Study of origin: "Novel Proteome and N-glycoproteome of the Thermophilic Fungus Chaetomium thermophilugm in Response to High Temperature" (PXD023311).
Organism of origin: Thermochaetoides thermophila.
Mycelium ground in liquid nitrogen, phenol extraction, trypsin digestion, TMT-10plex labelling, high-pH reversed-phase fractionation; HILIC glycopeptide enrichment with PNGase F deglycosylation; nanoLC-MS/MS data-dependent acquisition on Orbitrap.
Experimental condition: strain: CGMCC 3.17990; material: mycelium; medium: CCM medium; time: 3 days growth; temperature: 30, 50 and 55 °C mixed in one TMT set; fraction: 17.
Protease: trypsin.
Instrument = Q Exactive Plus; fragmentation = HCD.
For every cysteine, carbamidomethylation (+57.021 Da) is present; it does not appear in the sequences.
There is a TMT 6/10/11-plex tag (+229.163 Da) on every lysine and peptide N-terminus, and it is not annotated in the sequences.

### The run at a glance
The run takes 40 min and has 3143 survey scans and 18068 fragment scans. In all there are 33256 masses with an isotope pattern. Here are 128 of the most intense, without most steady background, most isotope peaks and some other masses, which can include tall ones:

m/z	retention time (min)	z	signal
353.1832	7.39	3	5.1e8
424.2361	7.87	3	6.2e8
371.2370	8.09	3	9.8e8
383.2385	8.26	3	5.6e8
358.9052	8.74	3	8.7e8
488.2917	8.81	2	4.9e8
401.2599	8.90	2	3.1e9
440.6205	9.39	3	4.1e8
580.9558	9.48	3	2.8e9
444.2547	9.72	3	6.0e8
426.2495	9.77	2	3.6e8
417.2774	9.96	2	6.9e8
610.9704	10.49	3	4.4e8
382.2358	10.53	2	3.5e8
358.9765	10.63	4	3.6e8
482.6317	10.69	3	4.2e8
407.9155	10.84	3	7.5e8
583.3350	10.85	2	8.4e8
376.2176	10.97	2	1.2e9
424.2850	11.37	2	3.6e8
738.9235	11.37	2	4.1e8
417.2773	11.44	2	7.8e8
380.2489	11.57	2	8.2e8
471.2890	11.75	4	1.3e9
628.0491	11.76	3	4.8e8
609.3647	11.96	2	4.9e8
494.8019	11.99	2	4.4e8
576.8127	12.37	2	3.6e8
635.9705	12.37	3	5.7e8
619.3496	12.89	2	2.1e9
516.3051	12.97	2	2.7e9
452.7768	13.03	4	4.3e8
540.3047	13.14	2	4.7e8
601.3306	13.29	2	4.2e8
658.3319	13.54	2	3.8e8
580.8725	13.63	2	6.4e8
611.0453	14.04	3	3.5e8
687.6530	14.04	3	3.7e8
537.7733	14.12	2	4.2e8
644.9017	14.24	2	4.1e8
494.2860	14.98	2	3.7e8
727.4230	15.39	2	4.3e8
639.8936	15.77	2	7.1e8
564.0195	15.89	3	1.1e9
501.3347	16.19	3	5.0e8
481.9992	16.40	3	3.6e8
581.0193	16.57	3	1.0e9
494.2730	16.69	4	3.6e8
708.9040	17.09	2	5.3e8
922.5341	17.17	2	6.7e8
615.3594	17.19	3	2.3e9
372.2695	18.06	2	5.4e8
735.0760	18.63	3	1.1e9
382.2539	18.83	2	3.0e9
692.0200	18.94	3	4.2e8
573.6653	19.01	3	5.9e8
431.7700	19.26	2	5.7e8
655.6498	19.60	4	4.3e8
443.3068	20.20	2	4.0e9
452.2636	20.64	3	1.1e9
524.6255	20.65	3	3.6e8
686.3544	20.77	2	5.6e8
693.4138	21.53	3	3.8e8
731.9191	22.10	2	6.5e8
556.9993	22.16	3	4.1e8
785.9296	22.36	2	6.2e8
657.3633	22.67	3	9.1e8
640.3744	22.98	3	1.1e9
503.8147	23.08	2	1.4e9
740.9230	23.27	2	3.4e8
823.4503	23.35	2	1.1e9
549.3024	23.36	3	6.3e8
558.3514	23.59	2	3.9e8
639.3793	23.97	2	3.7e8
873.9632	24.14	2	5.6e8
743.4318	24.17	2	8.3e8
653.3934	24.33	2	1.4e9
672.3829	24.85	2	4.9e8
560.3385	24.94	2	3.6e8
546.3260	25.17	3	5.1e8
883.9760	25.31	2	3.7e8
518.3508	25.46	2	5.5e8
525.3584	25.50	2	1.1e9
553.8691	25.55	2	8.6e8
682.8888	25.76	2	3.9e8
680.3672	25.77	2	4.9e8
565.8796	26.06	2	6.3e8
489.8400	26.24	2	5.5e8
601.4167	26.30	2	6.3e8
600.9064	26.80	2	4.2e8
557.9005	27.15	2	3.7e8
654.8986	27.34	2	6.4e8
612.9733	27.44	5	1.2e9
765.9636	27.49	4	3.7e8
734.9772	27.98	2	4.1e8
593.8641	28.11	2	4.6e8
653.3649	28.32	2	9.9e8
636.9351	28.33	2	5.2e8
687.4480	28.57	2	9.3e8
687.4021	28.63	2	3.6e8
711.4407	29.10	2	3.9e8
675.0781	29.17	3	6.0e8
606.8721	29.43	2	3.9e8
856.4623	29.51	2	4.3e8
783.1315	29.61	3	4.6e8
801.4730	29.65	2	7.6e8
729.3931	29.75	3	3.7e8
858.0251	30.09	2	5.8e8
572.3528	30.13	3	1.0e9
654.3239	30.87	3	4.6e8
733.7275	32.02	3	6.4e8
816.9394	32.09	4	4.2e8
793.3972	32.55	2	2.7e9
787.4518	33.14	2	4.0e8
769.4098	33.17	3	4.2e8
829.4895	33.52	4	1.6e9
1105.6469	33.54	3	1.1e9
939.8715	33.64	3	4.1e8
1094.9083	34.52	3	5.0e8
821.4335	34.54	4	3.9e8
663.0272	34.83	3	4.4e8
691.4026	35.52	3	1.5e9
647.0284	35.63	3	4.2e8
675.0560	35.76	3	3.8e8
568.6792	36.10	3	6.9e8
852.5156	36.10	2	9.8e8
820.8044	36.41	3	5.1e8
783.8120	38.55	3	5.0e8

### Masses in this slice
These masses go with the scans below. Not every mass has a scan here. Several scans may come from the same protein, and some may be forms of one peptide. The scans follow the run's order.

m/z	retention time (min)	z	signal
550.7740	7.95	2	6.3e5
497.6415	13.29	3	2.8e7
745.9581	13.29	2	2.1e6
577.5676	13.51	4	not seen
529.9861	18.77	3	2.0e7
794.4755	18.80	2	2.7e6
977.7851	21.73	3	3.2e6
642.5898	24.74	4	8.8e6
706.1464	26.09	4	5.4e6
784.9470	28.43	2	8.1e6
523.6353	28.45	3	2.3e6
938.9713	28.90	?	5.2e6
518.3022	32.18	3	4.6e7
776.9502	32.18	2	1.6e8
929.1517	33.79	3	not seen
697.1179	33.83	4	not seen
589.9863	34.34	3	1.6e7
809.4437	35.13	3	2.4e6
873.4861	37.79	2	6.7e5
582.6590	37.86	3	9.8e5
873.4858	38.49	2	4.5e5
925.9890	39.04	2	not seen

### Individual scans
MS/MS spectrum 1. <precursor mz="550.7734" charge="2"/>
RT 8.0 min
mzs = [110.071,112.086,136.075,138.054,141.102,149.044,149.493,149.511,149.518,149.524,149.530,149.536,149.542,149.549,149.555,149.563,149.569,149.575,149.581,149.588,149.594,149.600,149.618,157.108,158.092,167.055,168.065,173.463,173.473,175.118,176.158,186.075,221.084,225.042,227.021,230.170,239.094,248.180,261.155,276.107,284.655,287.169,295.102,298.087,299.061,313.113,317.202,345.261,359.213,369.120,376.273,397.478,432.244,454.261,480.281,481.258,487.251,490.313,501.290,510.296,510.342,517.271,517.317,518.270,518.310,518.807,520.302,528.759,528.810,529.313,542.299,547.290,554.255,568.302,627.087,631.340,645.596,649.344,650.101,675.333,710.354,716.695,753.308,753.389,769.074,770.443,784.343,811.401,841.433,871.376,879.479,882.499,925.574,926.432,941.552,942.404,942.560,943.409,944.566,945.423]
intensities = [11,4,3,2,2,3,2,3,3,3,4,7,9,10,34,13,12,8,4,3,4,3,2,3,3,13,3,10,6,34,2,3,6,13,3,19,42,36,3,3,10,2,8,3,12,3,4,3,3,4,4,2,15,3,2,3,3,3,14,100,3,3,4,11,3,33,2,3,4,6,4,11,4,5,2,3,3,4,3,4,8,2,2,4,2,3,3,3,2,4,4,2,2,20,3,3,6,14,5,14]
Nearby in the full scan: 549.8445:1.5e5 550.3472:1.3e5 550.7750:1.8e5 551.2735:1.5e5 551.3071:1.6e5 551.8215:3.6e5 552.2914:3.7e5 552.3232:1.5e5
Ranked matches:
1. STEYTDR | 90%
Annotation: 112.086 is imm R-NH3, 136.075 is imm Y, 157.108 is y1-H2O+, 158.092 is y1-NH3+, 175.118 is y1+, 230.170 is intact tag, 317.202 is b1+, 547.290 is b3+, 554.255 is y4+, 710.354 is b4+, 784.343 is y6+, 811.401 is b5+, 926.432 is b6+

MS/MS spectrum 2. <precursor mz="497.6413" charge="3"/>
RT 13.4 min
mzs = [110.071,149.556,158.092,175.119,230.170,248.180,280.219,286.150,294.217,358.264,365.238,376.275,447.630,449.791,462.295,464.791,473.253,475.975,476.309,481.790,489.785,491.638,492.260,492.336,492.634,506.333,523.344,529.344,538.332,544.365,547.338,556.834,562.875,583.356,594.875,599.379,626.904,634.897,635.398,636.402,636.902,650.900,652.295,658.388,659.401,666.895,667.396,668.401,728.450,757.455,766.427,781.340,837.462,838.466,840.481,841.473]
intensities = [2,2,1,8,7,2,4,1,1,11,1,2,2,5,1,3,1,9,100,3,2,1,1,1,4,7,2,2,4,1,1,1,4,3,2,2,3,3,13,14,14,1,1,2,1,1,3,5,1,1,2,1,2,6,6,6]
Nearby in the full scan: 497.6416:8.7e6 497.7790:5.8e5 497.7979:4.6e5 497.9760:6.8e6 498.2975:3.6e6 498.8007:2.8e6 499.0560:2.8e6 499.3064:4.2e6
Ranked matches:
1. KM[+15.9949]VEIIQR | 90%
Annotation: 158.092 is y1-NH3+, 175.119 is y1+, 230.170 is intact tag, 286.150 is y2-NH3+, 294.217 is b1++, 476.309 is parent-CH4SO+++, 481.790 is b4++, 491.638 is parent-H2O+++, 529.344 is y4+, 538.332 is b5++, 594.875 is b6++, 658.388 is y5+, 757.455 is y6+

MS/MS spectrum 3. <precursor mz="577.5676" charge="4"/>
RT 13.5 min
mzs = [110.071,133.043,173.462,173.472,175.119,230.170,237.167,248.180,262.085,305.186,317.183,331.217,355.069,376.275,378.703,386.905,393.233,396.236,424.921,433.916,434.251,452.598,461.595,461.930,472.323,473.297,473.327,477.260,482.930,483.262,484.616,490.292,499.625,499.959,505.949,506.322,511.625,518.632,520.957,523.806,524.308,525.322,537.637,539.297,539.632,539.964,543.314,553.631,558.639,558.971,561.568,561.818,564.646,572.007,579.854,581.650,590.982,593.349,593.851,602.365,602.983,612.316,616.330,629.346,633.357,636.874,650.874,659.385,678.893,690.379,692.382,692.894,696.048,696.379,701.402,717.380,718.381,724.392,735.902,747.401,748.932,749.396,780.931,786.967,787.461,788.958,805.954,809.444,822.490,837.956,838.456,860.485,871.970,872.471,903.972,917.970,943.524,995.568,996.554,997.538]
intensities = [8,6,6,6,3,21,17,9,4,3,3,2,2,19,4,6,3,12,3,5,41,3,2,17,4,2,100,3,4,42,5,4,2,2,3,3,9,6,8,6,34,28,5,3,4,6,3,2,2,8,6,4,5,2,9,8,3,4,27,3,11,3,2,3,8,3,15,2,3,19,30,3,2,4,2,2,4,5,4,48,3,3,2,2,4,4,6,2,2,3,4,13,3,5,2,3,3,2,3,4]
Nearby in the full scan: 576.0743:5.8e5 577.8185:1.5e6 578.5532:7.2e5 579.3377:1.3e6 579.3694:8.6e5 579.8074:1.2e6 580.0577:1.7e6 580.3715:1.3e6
Ranked matches:
1. YIADKHNM[+15.9949]LGGCPK | 99%
Annotation: 110.071 is imm H, 133.043 is imm C(cam), 230.170 is intact tag, 237.167 is y2++, 262.085 is int(NM[+15.9949]), 317.183 is y3++, 376.275 is y1+, 393.233 is b1+, 396.236 is b6+++, 434.251 is b7+++, 473.327 is y2+, 483.262 is b8+++, 506.322 is b2+, 520.957 is b9+++, 525.322 is b5++, 539.297 is y10+++, 539.632 is y10+++ 13C, 539.964 is b10+++, 558.971 is b11+++, 561.568 is parent-CH4SO++++, 561.818 is parent-CH4SO++++ 13C, 593.851 is b6++, 612.316 is b12+++, 616.330 is y3-NH3+, 633.357 is y3+, 650.874 is b7++, 690.379 is y4+, 692.382 is b4+, 724.392 is b8++, 747.401 is y5+, 780.931 is b9++, 809.444 is b10++, 837.956 is b11++, 838.456 is b11++ 13C, 860.485 is y6+, 917.970 is b12++, 943.524 is y7-CH4SO+

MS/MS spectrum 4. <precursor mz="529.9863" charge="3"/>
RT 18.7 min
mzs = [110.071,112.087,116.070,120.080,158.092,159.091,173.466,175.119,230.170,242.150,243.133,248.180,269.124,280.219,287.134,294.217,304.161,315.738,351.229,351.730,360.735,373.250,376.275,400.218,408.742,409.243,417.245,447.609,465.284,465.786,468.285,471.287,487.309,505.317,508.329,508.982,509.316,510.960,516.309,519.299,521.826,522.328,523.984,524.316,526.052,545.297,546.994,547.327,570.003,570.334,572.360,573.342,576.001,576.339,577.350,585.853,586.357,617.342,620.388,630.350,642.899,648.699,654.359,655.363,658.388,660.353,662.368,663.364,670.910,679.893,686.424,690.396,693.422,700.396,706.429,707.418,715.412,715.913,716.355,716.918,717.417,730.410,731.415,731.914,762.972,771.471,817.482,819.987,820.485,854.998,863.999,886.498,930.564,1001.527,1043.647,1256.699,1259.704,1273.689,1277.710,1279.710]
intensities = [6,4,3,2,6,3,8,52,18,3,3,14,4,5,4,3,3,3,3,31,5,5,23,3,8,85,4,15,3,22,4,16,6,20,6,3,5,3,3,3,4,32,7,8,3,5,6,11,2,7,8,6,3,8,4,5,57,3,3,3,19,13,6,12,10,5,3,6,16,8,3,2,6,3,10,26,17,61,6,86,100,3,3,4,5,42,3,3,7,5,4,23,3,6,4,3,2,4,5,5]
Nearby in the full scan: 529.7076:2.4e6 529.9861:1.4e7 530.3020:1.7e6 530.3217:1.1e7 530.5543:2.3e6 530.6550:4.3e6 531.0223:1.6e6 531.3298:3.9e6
Ranked matches:
1. KDDIIQLER | 99%
Annotation: 112.087 is imm R-NH3, 158.092 is y1-NH3+, 175.119 is y1+, 230.170 is intact tag, 242.150 is int(IQ), 243.133 is int(LE), 287.134 is y2-NH3+, 294.217 is b1++, 304.161 is y2+, 351.730 is b2++, 400.218 is y3-NH3+, 409.243 is b3++, 417.245 is y3+, 465.786 is b4++, 522.328 is b5++, 523.984 is parent-H2O+++, 524.316 is parent-NH3+++, 545.297 is y4+, 577.350 is b6-H2O++, 586.357 is b6++, 642.899 is b7++, 658.388 is y5+, 707.418 is b8++, 771.471 is y6+, 817.482 is b3+, 886.498 is y7+, 930.564 is b4+, 1001.527 is y8+, 1043.647 is b5+

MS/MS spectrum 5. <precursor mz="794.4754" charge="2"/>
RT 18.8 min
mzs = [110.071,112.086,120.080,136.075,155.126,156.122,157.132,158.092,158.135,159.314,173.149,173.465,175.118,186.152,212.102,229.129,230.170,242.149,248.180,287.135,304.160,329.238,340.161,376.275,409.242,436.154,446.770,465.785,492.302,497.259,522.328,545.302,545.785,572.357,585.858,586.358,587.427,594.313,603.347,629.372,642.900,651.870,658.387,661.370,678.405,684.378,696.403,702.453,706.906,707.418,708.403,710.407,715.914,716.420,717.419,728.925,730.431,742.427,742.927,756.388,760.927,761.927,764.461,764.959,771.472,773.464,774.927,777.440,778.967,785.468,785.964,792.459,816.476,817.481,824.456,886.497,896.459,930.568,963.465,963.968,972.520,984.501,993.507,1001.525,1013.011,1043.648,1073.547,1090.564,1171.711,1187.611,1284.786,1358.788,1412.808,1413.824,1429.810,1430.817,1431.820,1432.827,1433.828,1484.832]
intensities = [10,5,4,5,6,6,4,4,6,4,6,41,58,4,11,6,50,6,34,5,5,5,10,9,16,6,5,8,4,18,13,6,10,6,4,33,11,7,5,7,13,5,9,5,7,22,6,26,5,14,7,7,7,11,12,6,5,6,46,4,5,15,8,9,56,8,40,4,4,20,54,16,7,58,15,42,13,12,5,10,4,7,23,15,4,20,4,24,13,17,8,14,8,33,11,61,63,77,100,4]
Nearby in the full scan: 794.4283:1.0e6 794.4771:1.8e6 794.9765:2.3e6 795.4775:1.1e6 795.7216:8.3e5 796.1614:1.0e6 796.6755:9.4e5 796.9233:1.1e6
Same neutral mass as scan 4, in a different charge state and at about the same time. Shared peaks include that scan's b8++, y1+, y2+, y4+, y5+, y6+, y7+ and y8+.
Ranked matches:
1. KDDIIQLER | 99%
Annotation: 112.086 is imm R-NH3, 158.092 is y1-NH3+, 175.118 is y1+, 230.170 is intact tag, 287.135 is y2-NH3+, 304.160 is y2+, 465.785 is b4++, 522.328 is b5++, 545.302 is y4+, 586.358 is b6++, 587.427 is b1+, 642.900 is b7++, 658.387 is y5+, 702.453 is b2+, 707.418 is b8++, 771.472 is y6+, 785.468 is parent-H2O++, 785.964 is parent-NH3++, 817.481 is b3+, 886.497 is y7+, 930.568 is b4+, 984.501 is y8-NH3+, 1001.525 is y8+, 1043.648 is b5+, 1171.711 is b6+, 1284.786 is b7+, 1413.824 is b8+

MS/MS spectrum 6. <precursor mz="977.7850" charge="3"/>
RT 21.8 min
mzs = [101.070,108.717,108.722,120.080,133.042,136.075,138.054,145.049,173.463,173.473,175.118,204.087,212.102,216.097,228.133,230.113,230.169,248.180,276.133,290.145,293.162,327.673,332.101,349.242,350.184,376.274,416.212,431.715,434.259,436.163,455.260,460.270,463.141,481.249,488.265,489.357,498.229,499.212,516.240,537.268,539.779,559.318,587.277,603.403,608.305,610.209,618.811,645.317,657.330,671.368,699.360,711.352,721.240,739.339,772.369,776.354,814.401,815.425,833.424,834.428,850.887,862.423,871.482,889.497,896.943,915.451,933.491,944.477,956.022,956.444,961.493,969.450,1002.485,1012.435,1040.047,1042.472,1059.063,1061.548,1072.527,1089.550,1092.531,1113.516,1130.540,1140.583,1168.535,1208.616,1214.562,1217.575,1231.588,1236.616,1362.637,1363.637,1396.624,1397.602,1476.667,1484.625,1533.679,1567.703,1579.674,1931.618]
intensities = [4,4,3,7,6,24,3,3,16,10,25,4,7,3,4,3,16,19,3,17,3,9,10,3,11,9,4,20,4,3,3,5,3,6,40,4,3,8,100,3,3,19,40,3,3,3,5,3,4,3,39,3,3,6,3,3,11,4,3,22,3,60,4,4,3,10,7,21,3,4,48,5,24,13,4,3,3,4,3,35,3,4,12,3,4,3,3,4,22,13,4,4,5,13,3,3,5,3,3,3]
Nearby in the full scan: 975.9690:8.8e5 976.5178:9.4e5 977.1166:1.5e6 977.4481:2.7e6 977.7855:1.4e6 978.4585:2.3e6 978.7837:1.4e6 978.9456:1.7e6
Ranked matches:
1. SGNPNYVQFCGNMTQSTNLAPEDR at M+2 | 99%
Annotation: 101.070 is imm Q, 120.080 is imm F, 133.042 is imm C(cam), 136.075 is imm Y, 175.118 is y1+, 212.102 is int(NP), 216.097 is int(QS), 228.133 is int(VQ), 230.113 is int(TQ), 230.169 is intact tag, 276.133 is int(QF), 290.145 is y2+, 332.101 is int(CGN), 416.212 is int(STNL), 436.163 is int(QFC), 460.270 is a3+, 463.141 is int(CGNM), 488.265 is b3+, 498.229 is y4-H2O+, 499.212 is y4-NH3+, 516.240 is y4+, 587.277 is y5+, 671.368 is a5+, 699.360 is b5+, 814.401 is y7+, 834.428 is a6+, 862.423 is b6+, 915.451 is y8+, 933.491 is a7+, 961.493 is b7+, 1002.485 is y9+, 1061.548 is a8+, 1072.527 is b8-NH3+, 1089.550 is b8+, 1113.516 is y10-NH3+, 1130.540 is y10+, 1208.616 is a9+, 1214.562 is y11-NH3+, 1231.588 is y11+, 1236.616 is b9+, 1362.637 is y12+, 1363.637 is y12+ 13C, 1476.667 is y13+, 1533.679 is y14+, 1567.703 is b12+

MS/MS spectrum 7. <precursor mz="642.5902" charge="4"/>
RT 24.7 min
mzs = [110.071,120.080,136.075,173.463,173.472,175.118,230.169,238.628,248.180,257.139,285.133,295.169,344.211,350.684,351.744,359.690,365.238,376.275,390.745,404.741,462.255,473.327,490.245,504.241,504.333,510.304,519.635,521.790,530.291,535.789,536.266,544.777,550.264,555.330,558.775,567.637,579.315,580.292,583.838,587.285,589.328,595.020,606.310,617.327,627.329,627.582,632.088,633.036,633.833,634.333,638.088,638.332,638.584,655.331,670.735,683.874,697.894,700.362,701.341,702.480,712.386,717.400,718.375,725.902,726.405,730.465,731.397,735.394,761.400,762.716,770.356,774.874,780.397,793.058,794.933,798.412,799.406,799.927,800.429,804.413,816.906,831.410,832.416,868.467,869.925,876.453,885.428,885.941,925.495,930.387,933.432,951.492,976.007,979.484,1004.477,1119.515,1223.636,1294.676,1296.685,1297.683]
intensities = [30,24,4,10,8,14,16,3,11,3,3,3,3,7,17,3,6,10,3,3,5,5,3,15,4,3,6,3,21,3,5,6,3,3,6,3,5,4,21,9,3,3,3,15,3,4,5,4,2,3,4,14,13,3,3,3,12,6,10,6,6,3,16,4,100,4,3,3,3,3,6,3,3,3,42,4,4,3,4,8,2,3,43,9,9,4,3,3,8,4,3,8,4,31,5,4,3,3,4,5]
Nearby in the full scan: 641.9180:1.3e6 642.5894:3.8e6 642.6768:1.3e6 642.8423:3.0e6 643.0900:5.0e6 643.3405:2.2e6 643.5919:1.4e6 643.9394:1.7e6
Ranked matches: unknown

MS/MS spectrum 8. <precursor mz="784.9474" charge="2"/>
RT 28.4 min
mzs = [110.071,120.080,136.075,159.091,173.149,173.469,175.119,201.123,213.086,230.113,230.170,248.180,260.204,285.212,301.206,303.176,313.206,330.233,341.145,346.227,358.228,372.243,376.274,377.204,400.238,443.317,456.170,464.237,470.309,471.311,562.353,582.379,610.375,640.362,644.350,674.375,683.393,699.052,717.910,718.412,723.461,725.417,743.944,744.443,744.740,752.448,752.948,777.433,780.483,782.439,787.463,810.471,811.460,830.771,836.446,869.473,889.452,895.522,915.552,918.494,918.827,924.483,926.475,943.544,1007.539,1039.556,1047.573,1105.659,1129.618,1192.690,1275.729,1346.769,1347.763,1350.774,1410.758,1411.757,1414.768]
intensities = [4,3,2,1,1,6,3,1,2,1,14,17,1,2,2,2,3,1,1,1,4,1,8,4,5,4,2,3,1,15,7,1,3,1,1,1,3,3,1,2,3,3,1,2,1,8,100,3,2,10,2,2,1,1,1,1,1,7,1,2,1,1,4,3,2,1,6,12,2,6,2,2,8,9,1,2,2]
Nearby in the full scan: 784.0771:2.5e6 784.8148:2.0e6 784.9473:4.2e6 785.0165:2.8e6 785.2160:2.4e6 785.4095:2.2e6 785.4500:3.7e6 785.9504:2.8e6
Ranked matches:
1. M[+15.9949]SPILGYWK | 99%
Annotation: 136.075 is imm Y, 159.091 is imm W, 230.170 is intact tag, 376.274 is y1+, 377.204 is b1+, 400.238 is b2-CH4SO+, 464.237 is b2+, 562.353 is y2+, 610.375 is b4-CH4SO+, 674.375 is b4+, 723.461 is b5-CH4SO+, 725.417 is y3+, 752.948 is parent-CH4SO++, 780.483 is b6-CH4SO+, 782.439 is y4+, 787.463 is b5+, 895.522 is y5+, 943.544 is b7-CH4SO+, 1007.539 is b7+, 1105.659 is y7+, 1129.618 is b8-CH4SO+, 1192.690 is y8+

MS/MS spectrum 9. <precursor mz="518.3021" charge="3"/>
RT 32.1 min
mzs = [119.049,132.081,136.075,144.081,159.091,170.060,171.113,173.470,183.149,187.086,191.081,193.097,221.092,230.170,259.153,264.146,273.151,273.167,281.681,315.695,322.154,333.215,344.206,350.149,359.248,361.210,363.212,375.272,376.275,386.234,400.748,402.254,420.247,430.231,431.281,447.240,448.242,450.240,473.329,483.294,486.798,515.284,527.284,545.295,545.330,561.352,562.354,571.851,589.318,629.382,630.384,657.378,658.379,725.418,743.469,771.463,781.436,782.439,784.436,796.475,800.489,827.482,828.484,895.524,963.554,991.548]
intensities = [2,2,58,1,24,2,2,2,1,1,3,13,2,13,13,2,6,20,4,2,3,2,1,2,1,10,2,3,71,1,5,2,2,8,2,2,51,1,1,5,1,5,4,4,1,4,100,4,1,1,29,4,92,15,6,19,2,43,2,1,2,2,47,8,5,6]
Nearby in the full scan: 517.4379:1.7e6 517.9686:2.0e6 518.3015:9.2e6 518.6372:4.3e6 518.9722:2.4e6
Against scan 8, the neutral mass is about 16.00 Da lighter. The peaks in common include that scan's y1+, y2+, y3+, y4+ and y5+. Shifted by that mass: scan 8's b1+ to 361.210, b2+ to 448.242, b4+ to 658.379, b5+ to 771.463, b7+ to 991.548.
Ranked matches:
1. MSPILGYWK | 99%
Annotation: 136.075 is imm Y, 159.091 is imm W, 171.113 is int(LG), 193.097 is int(GY-CO), 221.092 is int(GY), 230.170 is intact tag, 273.167 is y2-NH3++, 281.681 is y2++, 322.154 is int(YW-CO), 333.215 is a1+, 350.149 is int(YW), 359.248 is y1-NH3+, 361.210 is b1+, 363.212 is y3++, 376.275 is y1+, 420.247 is a2+, 430.231 is b2-H2O+, 448.242 is b2+, 527.284 is b3-H2O+, 545.295 is b3+, 545.330 is y2-NH3+, 562.354 is y2+, 630.384 is a4+, 658.379 is b4+, 725.418 is y3+, 743.469 is a5+, 771.463 is b5+, 782.439 is y4+, 800.489 is a6+, 828.484 is b6+, 895.524 is y5+, 963.554 is a7+, 991.548 is b7+

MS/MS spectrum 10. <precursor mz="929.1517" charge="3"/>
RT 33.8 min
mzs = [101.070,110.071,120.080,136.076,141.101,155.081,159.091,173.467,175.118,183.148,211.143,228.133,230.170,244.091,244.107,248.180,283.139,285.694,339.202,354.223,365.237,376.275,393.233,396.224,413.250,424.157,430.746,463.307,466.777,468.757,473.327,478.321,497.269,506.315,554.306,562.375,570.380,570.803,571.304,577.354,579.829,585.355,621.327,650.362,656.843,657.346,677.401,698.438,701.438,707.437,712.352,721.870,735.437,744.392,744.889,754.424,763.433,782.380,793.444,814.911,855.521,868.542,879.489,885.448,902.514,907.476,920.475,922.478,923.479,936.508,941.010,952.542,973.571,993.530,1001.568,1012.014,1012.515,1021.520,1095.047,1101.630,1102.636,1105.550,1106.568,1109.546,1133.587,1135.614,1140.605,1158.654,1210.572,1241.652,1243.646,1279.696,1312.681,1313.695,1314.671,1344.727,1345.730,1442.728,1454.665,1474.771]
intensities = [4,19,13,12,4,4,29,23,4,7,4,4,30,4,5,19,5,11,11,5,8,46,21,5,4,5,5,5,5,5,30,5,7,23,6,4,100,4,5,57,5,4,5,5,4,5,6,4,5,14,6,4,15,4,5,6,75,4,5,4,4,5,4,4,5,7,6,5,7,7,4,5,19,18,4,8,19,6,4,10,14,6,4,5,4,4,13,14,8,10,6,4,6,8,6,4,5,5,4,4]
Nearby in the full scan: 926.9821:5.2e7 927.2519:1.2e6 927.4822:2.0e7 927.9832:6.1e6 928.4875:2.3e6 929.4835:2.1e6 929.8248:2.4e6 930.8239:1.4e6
Ranked matches:
1. YIAWPLQGWQ[+0.9840]ATFGGGDHPPK | 95%
Annotation: 101.070 is imm Q, 110.071 is imm H, 120.080 is imm F, 136.076 is imm Y, 159.091 is imm W, 183.148 is int(PL-CO), 211.143 is int(PL), 230.170 is intact tag, 244.107 is int(GW), 285.694 is y3++, 339.202 is int(PLQ), 354.223 is y4++, 365.237 is a1+, 376.275 is y1+, 393.233 is b1+, 396.224 is int(PLQG), 468.757 is y7++, 473.327 is y2+, 478.321 is a2+, 497.269 is y8++, 506.315 is b2+, 570.380 is y3+, 570.803 is y9++, 571.304 is y9++ 13C, 577.354 is b3+, 621.327 is y10++, 656.843 is y11++, 657.346 is y11++ 13C, 707.437 is y4+, 735.437 is a4+, 763.433 is b4+, 879.489 is y6+, 923.479 is parent-NH3+++, 936.508 is y7+, 973.571 is b6+, 993.530 is y8+, 1012.014 is y17++, 1101.630 is b7+, 1102.636 is b7+ 13C, 1140.605 is y9+, 1158.654 is b8+, 1241.652 is y10+, 1312.681 is y11+, 1313.695 is y11+ 13C, 1344.727 is b9+, 1345.730 is b9+ 13C

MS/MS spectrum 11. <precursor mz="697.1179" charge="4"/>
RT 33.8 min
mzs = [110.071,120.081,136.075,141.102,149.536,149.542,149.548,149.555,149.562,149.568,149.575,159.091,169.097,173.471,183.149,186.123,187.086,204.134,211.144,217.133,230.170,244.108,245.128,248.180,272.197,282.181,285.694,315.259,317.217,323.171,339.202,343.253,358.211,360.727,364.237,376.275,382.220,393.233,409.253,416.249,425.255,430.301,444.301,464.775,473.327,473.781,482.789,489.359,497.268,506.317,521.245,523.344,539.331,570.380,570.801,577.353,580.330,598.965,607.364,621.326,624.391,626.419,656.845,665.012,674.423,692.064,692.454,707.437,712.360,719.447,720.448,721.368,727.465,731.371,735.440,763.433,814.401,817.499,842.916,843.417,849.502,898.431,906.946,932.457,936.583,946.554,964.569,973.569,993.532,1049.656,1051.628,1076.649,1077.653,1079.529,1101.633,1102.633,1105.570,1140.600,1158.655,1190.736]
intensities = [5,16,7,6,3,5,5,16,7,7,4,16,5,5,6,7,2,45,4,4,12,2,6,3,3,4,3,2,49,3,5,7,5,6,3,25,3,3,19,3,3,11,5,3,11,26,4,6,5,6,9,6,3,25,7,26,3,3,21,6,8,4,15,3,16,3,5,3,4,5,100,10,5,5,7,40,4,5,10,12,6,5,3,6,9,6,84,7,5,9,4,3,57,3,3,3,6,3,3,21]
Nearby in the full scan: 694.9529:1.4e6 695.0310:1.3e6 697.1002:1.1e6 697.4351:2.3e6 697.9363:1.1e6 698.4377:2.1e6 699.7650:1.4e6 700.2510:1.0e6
The same neutral mass as scan 10, in a different charge state and at about the same time. Recurring here: scan 10's y3++, y4+, y8+, y8++, y9+, y9++, y10++ and y11++.
Ranked matches:
1. YIAWPLQGWQ[+0.9840]ATFGGGDHPPK | 98%
Annotation: 110.071 is imm H, 120.081 is imm F, 136.075 is imm Y, 159.091 is imm W, 230.170 is intact tag, 285.694 is y3++, 339.202 is int(PLQ), 376.275 is y1+, 393.233 is b1+, 473.327 is y2+, 497.268 is y8++, 506.317 is b2+, 570.380 is y3+, 570.801 is y9++, 577.353 is b3+, 621.326 is y10++, 656.845 is y11++, 707.437 is y4+, 712.360 is y12-H2O++, 721.368 is y12++, 735.440 is a4+, 763.433 is b4+, 814.401 is y13++, 842.916 is y14++, 843.417 is y14++ 13C, 898.431 is y15-NH3++, 906.946 is y15++, 973.569 is b6+, 993.532 is y8+, 1101.633 is b7+, 1102.633 is b7+ 13C, 1140.600 is y9+, 1158.655 is b8+

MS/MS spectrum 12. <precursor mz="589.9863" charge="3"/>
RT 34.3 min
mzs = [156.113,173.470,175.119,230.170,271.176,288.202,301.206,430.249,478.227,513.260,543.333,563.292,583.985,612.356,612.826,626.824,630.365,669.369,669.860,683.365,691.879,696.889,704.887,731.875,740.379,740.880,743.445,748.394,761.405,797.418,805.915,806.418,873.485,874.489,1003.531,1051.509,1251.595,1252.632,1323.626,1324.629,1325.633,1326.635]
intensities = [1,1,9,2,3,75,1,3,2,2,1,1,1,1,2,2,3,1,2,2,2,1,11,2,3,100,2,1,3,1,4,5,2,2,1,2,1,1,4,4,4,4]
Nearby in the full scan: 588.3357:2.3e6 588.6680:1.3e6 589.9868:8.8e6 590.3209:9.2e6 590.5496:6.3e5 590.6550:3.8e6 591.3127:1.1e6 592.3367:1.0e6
Ranked matches:
1. AEISMLEGAVLDIR and a sodium ion in place of a proton (+21.982 Da), position not fixed by the fragments | 90%
Annotation: 175.119 is y1+, 230.170 is intact tag, 271.176 is y2-NH3+, 288.202 is y2+, 301.206 is b1+, 430.249 is b2+, 543.333 is b3+, 583.985 is parent-H2O+++, 612.356 is b4-H2O+, 630.365 is b4+, 669.860 is y12++, 743.445 is y7+, 761.405 is b5+, 874.489 is b6+, 1252.632 is b10+

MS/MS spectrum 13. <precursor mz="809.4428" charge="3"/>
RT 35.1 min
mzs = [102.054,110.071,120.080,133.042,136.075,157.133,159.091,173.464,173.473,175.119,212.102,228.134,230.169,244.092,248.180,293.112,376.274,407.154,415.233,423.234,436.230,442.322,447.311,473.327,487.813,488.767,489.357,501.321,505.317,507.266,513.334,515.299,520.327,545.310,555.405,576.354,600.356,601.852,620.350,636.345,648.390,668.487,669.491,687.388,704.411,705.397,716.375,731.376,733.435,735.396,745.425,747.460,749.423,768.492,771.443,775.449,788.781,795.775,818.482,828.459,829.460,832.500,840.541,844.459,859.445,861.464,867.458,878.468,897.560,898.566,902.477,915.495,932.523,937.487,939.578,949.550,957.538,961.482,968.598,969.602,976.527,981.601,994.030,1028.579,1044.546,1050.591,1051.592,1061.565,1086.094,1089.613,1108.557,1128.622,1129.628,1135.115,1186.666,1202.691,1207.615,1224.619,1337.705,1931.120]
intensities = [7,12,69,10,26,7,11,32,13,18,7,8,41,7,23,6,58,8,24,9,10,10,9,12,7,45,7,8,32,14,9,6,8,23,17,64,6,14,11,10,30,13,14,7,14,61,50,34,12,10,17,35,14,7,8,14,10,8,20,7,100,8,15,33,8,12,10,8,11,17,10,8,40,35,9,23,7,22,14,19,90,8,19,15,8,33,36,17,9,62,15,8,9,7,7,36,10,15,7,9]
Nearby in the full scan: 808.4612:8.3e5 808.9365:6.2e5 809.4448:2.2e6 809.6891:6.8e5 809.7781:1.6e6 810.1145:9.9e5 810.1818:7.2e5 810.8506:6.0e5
Ranked matches:
1. ANETALFLLYENLEAEK | 99%
Annotation: 102.054 is imm E, 120.080 is imm F, 136.075 is imm Y, 228.134 is int(NL), 230.169 is intact tag, 244.092 is int(NE), 293.112 is int(YE), 376.274 is y1+, 407.154 is int(YEN), 505.317 is y2+, 576.354 is y3+, 687.388 is y4-H2O+, 705.397 is y4+, 716.375 is b5+, 818.482 is y5+, 829.460 is b6+, 915.495 is y6-NH3+, 932.523 is y6+, 976.527 is b7+, 1044.546 is y7-NH3+, 1061.565 is y7+, 1089.613 is b8+, 1202.691 is b9+, 1224.619 is y8+, 1337.705 is y9+

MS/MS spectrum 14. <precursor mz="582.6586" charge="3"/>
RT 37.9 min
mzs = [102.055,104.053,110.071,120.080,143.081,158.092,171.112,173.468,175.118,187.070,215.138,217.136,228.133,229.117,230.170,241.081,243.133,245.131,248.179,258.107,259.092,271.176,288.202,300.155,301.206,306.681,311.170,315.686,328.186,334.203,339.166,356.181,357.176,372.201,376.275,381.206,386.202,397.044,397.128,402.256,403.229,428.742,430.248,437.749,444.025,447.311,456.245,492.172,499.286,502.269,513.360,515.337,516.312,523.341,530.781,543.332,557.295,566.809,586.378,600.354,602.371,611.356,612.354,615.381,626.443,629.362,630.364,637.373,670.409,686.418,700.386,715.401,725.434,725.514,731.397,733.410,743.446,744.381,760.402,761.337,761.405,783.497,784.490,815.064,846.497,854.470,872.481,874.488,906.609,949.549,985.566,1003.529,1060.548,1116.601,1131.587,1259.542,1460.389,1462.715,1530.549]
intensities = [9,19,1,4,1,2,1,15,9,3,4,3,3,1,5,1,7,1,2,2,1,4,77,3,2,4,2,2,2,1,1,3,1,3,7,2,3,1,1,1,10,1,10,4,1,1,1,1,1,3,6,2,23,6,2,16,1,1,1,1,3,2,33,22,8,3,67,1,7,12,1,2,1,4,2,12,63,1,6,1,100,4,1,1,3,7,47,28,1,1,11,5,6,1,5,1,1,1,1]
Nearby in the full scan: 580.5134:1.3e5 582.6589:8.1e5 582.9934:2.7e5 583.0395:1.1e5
Relative to scan 12, the neutral mass is about 21.98 Da lighter. Recurring here: scan 12's b2+, b3+, b4+, b5+, b6+, y1+, y2+ and y7+.
Ranked matches:
1. AEISMLEGAVLDIR | 99%
Annotation: 102.055 is imm E, 104.053 is imm M, 158.092 is y1-NH3+, 171.112 is int(AV), 175.118 is y1+, 187.070 is int(EG), 215.138 is int(EI-CO), 217.136 is int(ML-CO), 228.133 is int(GAV), 229.117 is int(LD), 230.170 is intact tag, 243.133 is int(EI), 245.131 is int(ML), 258.107 is int(EGA), 271.176 is y2-NH3+, 288.202 is y2+, 300.155 is int(LEG), 301.206 is b1+, 328.186 is int(VLD), 357.176 is int(EGAV), 386.202 is y3-NH3+, 402.256 is a2+, 403.229 is y3+, 430.248 is b2+, 499.286 is y4-NH3+, 515.337 is a3+, 516.312 is y4+, 543.332 is b3+, 602.371 is a4+, 612.354 is b4-H2O+, 615.381 is y5+, 630.364 is b4+, 686.418 is y6+, 725.434 is y7-H2O+, 733.410 is a5+, 743.446 is y7+, 761.405 is b5+, 846.497 is a6+, 854.470 is y8-H2O+, 872.481 is y8+, 874.488 is b6+, 985.566 is y9+, 1003.529 is b7+, 1060.548 is b8+, 1116.601 is y10+, 1131.587 is b9+

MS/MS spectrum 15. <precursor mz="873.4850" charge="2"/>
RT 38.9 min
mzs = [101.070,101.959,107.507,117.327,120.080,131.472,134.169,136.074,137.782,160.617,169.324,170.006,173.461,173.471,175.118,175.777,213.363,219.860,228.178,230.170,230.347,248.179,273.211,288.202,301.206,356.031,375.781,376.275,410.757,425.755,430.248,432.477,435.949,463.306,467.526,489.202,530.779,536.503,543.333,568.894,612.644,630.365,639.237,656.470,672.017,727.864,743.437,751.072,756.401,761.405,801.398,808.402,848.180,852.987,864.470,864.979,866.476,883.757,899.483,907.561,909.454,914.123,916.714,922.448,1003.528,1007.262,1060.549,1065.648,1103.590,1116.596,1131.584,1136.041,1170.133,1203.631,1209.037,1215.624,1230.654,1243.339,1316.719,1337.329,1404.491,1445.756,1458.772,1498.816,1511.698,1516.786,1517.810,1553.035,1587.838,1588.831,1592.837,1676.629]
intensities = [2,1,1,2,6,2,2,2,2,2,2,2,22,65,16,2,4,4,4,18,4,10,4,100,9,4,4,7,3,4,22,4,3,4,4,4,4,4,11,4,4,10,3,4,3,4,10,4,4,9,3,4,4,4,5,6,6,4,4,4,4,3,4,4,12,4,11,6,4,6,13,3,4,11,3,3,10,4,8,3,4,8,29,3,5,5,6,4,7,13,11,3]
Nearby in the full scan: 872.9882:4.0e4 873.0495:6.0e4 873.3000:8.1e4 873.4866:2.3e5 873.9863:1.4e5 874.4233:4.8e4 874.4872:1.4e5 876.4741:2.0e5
The same neutral mass as scan 14, at another charge. The peaks in common include that scan's b5+, b7+, b8+, b9+, y1+, y2+, y7+ and y10+.
Ranked matches:
1. AEISMLEGAVLDIR | 99%
Annotation: 175.118 is y1+, 230.170 is intact tag, 273.211 is a1+, 288.202 is y2+, 301.206 is b1+, 430.248 is b2+, 543.333 is b3+, 630.365 is b4+, 743.437 is y7+, 761.405 is b5+, 864.470 is parent-H2O++, 864.979 is parent-NH3++, 1003.528 is b7+, 1060.549 is b8+, 1103.590 is a9+, 1116.596 is y10+, 1131.584 is b9+, 1203.631 is y11+, 1230.654 is b10+, 1316.719 is y12+, 1445.756 is y13+, 1458.772 is b12+

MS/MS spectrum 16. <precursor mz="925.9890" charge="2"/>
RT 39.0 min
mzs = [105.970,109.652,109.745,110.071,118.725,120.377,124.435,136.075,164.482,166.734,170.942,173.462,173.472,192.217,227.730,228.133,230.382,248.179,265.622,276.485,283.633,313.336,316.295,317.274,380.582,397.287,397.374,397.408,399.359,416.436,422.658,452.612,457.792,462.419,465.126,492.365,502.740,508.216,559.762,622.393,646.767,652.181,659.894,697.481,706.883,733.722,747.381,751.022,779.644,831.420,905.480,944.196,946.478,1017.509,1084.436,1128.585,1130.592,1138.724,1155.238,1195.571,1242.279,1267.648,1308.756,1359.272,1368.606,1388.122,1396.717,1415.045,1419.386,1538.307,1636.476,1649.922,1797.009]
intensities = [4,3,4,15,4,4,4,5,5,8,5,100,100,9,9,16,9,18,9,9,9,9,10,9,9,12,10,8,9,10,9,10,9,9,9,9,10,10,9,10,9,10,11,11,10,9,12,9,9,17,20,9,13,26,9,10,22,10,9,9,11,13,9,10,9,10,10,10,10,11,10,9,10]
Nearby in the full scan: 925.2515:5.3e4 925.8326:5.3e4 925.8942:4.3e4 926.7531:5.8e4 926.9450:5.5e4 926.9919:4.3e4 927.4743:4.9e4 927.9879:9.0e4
Ranked matches: unidentified

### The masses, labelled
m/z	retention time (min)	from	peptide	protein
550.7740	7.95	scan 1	STEYTDR	glutamate--tRNA ligase (G0S5P0)
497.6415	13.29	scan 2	KM[+15.9949]VEIIQR	RPS1
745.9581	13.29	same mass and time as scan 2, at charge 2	KM[+15.9949]VEIIQR	RPS1
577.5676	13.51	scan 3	YIADKHNM[+15.9949]LGGCPK	Glutathione S-transferase class-mu 26 kDa isozyme (P08515)
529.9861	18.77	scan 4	KDDIIQLER	glutamate--tRNA ligase (G0S5P0)
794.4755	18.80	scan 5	KDDIIQLER	glutamate--tRNA ligase (G0S5P0)
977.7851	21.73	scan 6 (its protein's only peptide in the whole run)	SGNPNYVQFCGNMTQSTNLAPEDR at M+2	uba4 (rests on one peptide)
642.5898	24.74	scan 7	not assigned	-
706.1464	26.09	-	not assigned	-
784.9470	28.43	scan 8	M[+15.9949]SPILGYWK	Glutathione S-transferase class-mu 26 kDa isozyme (P08515)
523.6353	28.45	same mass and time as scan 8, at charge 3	M[+15.9949]SPILGYWK	Glutathione S-transferase class-mu 26 kDa isozyme (P08515)
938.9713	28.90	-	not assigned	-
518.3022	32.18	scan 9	MSPILGYWK	Glutathione S-transferase class-mu 26 kDa isozyme (P08515)
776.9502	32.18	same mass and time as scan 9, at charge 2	MSPILGYWK	Glutathione S-transferase class-mu 26 kDa isozyme (P08515)
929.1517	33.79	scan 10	YIAWPLQGWQ[+0.9840]ATFGGGDHPPK	Glutathione S-transferase class-mu 26 kDa isozyme (P08515)
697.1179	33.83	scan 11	YIAWPLQGWQ[+0.9840]ATFGGGDHPPK	Glutathione S-transferase class-mu 26 kDa isozyme (P08515)
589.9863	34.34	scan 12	AEISMLEGAVLDIR and a sodium ion in place of a proton (+21.982 Da), position not fixed by the fragments	Glutathione S-transferase class-mu 26 kDa isozyme (P08515)
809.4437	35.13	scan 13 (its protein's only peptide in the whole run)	ANETALFLLYENLEAEK	K Homology domain-containing protein (G0S5Z9) (rests on one peptide)
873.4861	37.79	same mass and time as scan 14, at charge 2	AEISMLEGAVLDIR	Glutathione S-transferase class-mu 26 kDa isozyme (P08515)
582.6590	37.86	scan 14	AEISMLEGAVLDIR	Glutathione S-transferase class-mu 26 kDa isozyme (P08515)
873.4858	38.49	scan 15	AEISMLEGAVLDIR	Glutathione S-transferase class-mu 26 kDa isozyme (P08515)
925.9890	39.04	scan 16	not assigned	-

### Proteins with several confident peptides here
- Scans 1, 4 and 5: 2 peptides of glutamate--tRNA ligase (CTHT_0024950, G0S5P0, Chaetomium thermophilum). These scans cover residues 321-327 and 591-599 of its 637 residues.
- Scans 3, 8, 9, 10, 11, 12, 14 and 15: 4 peptides of Glutathione S-transferase class-mu 26 kDa isozyme (P08515, Schistosoma japonicum). These scans cover residues 1-9, 74-87, 90-103 and 198-218 of its 218 residues.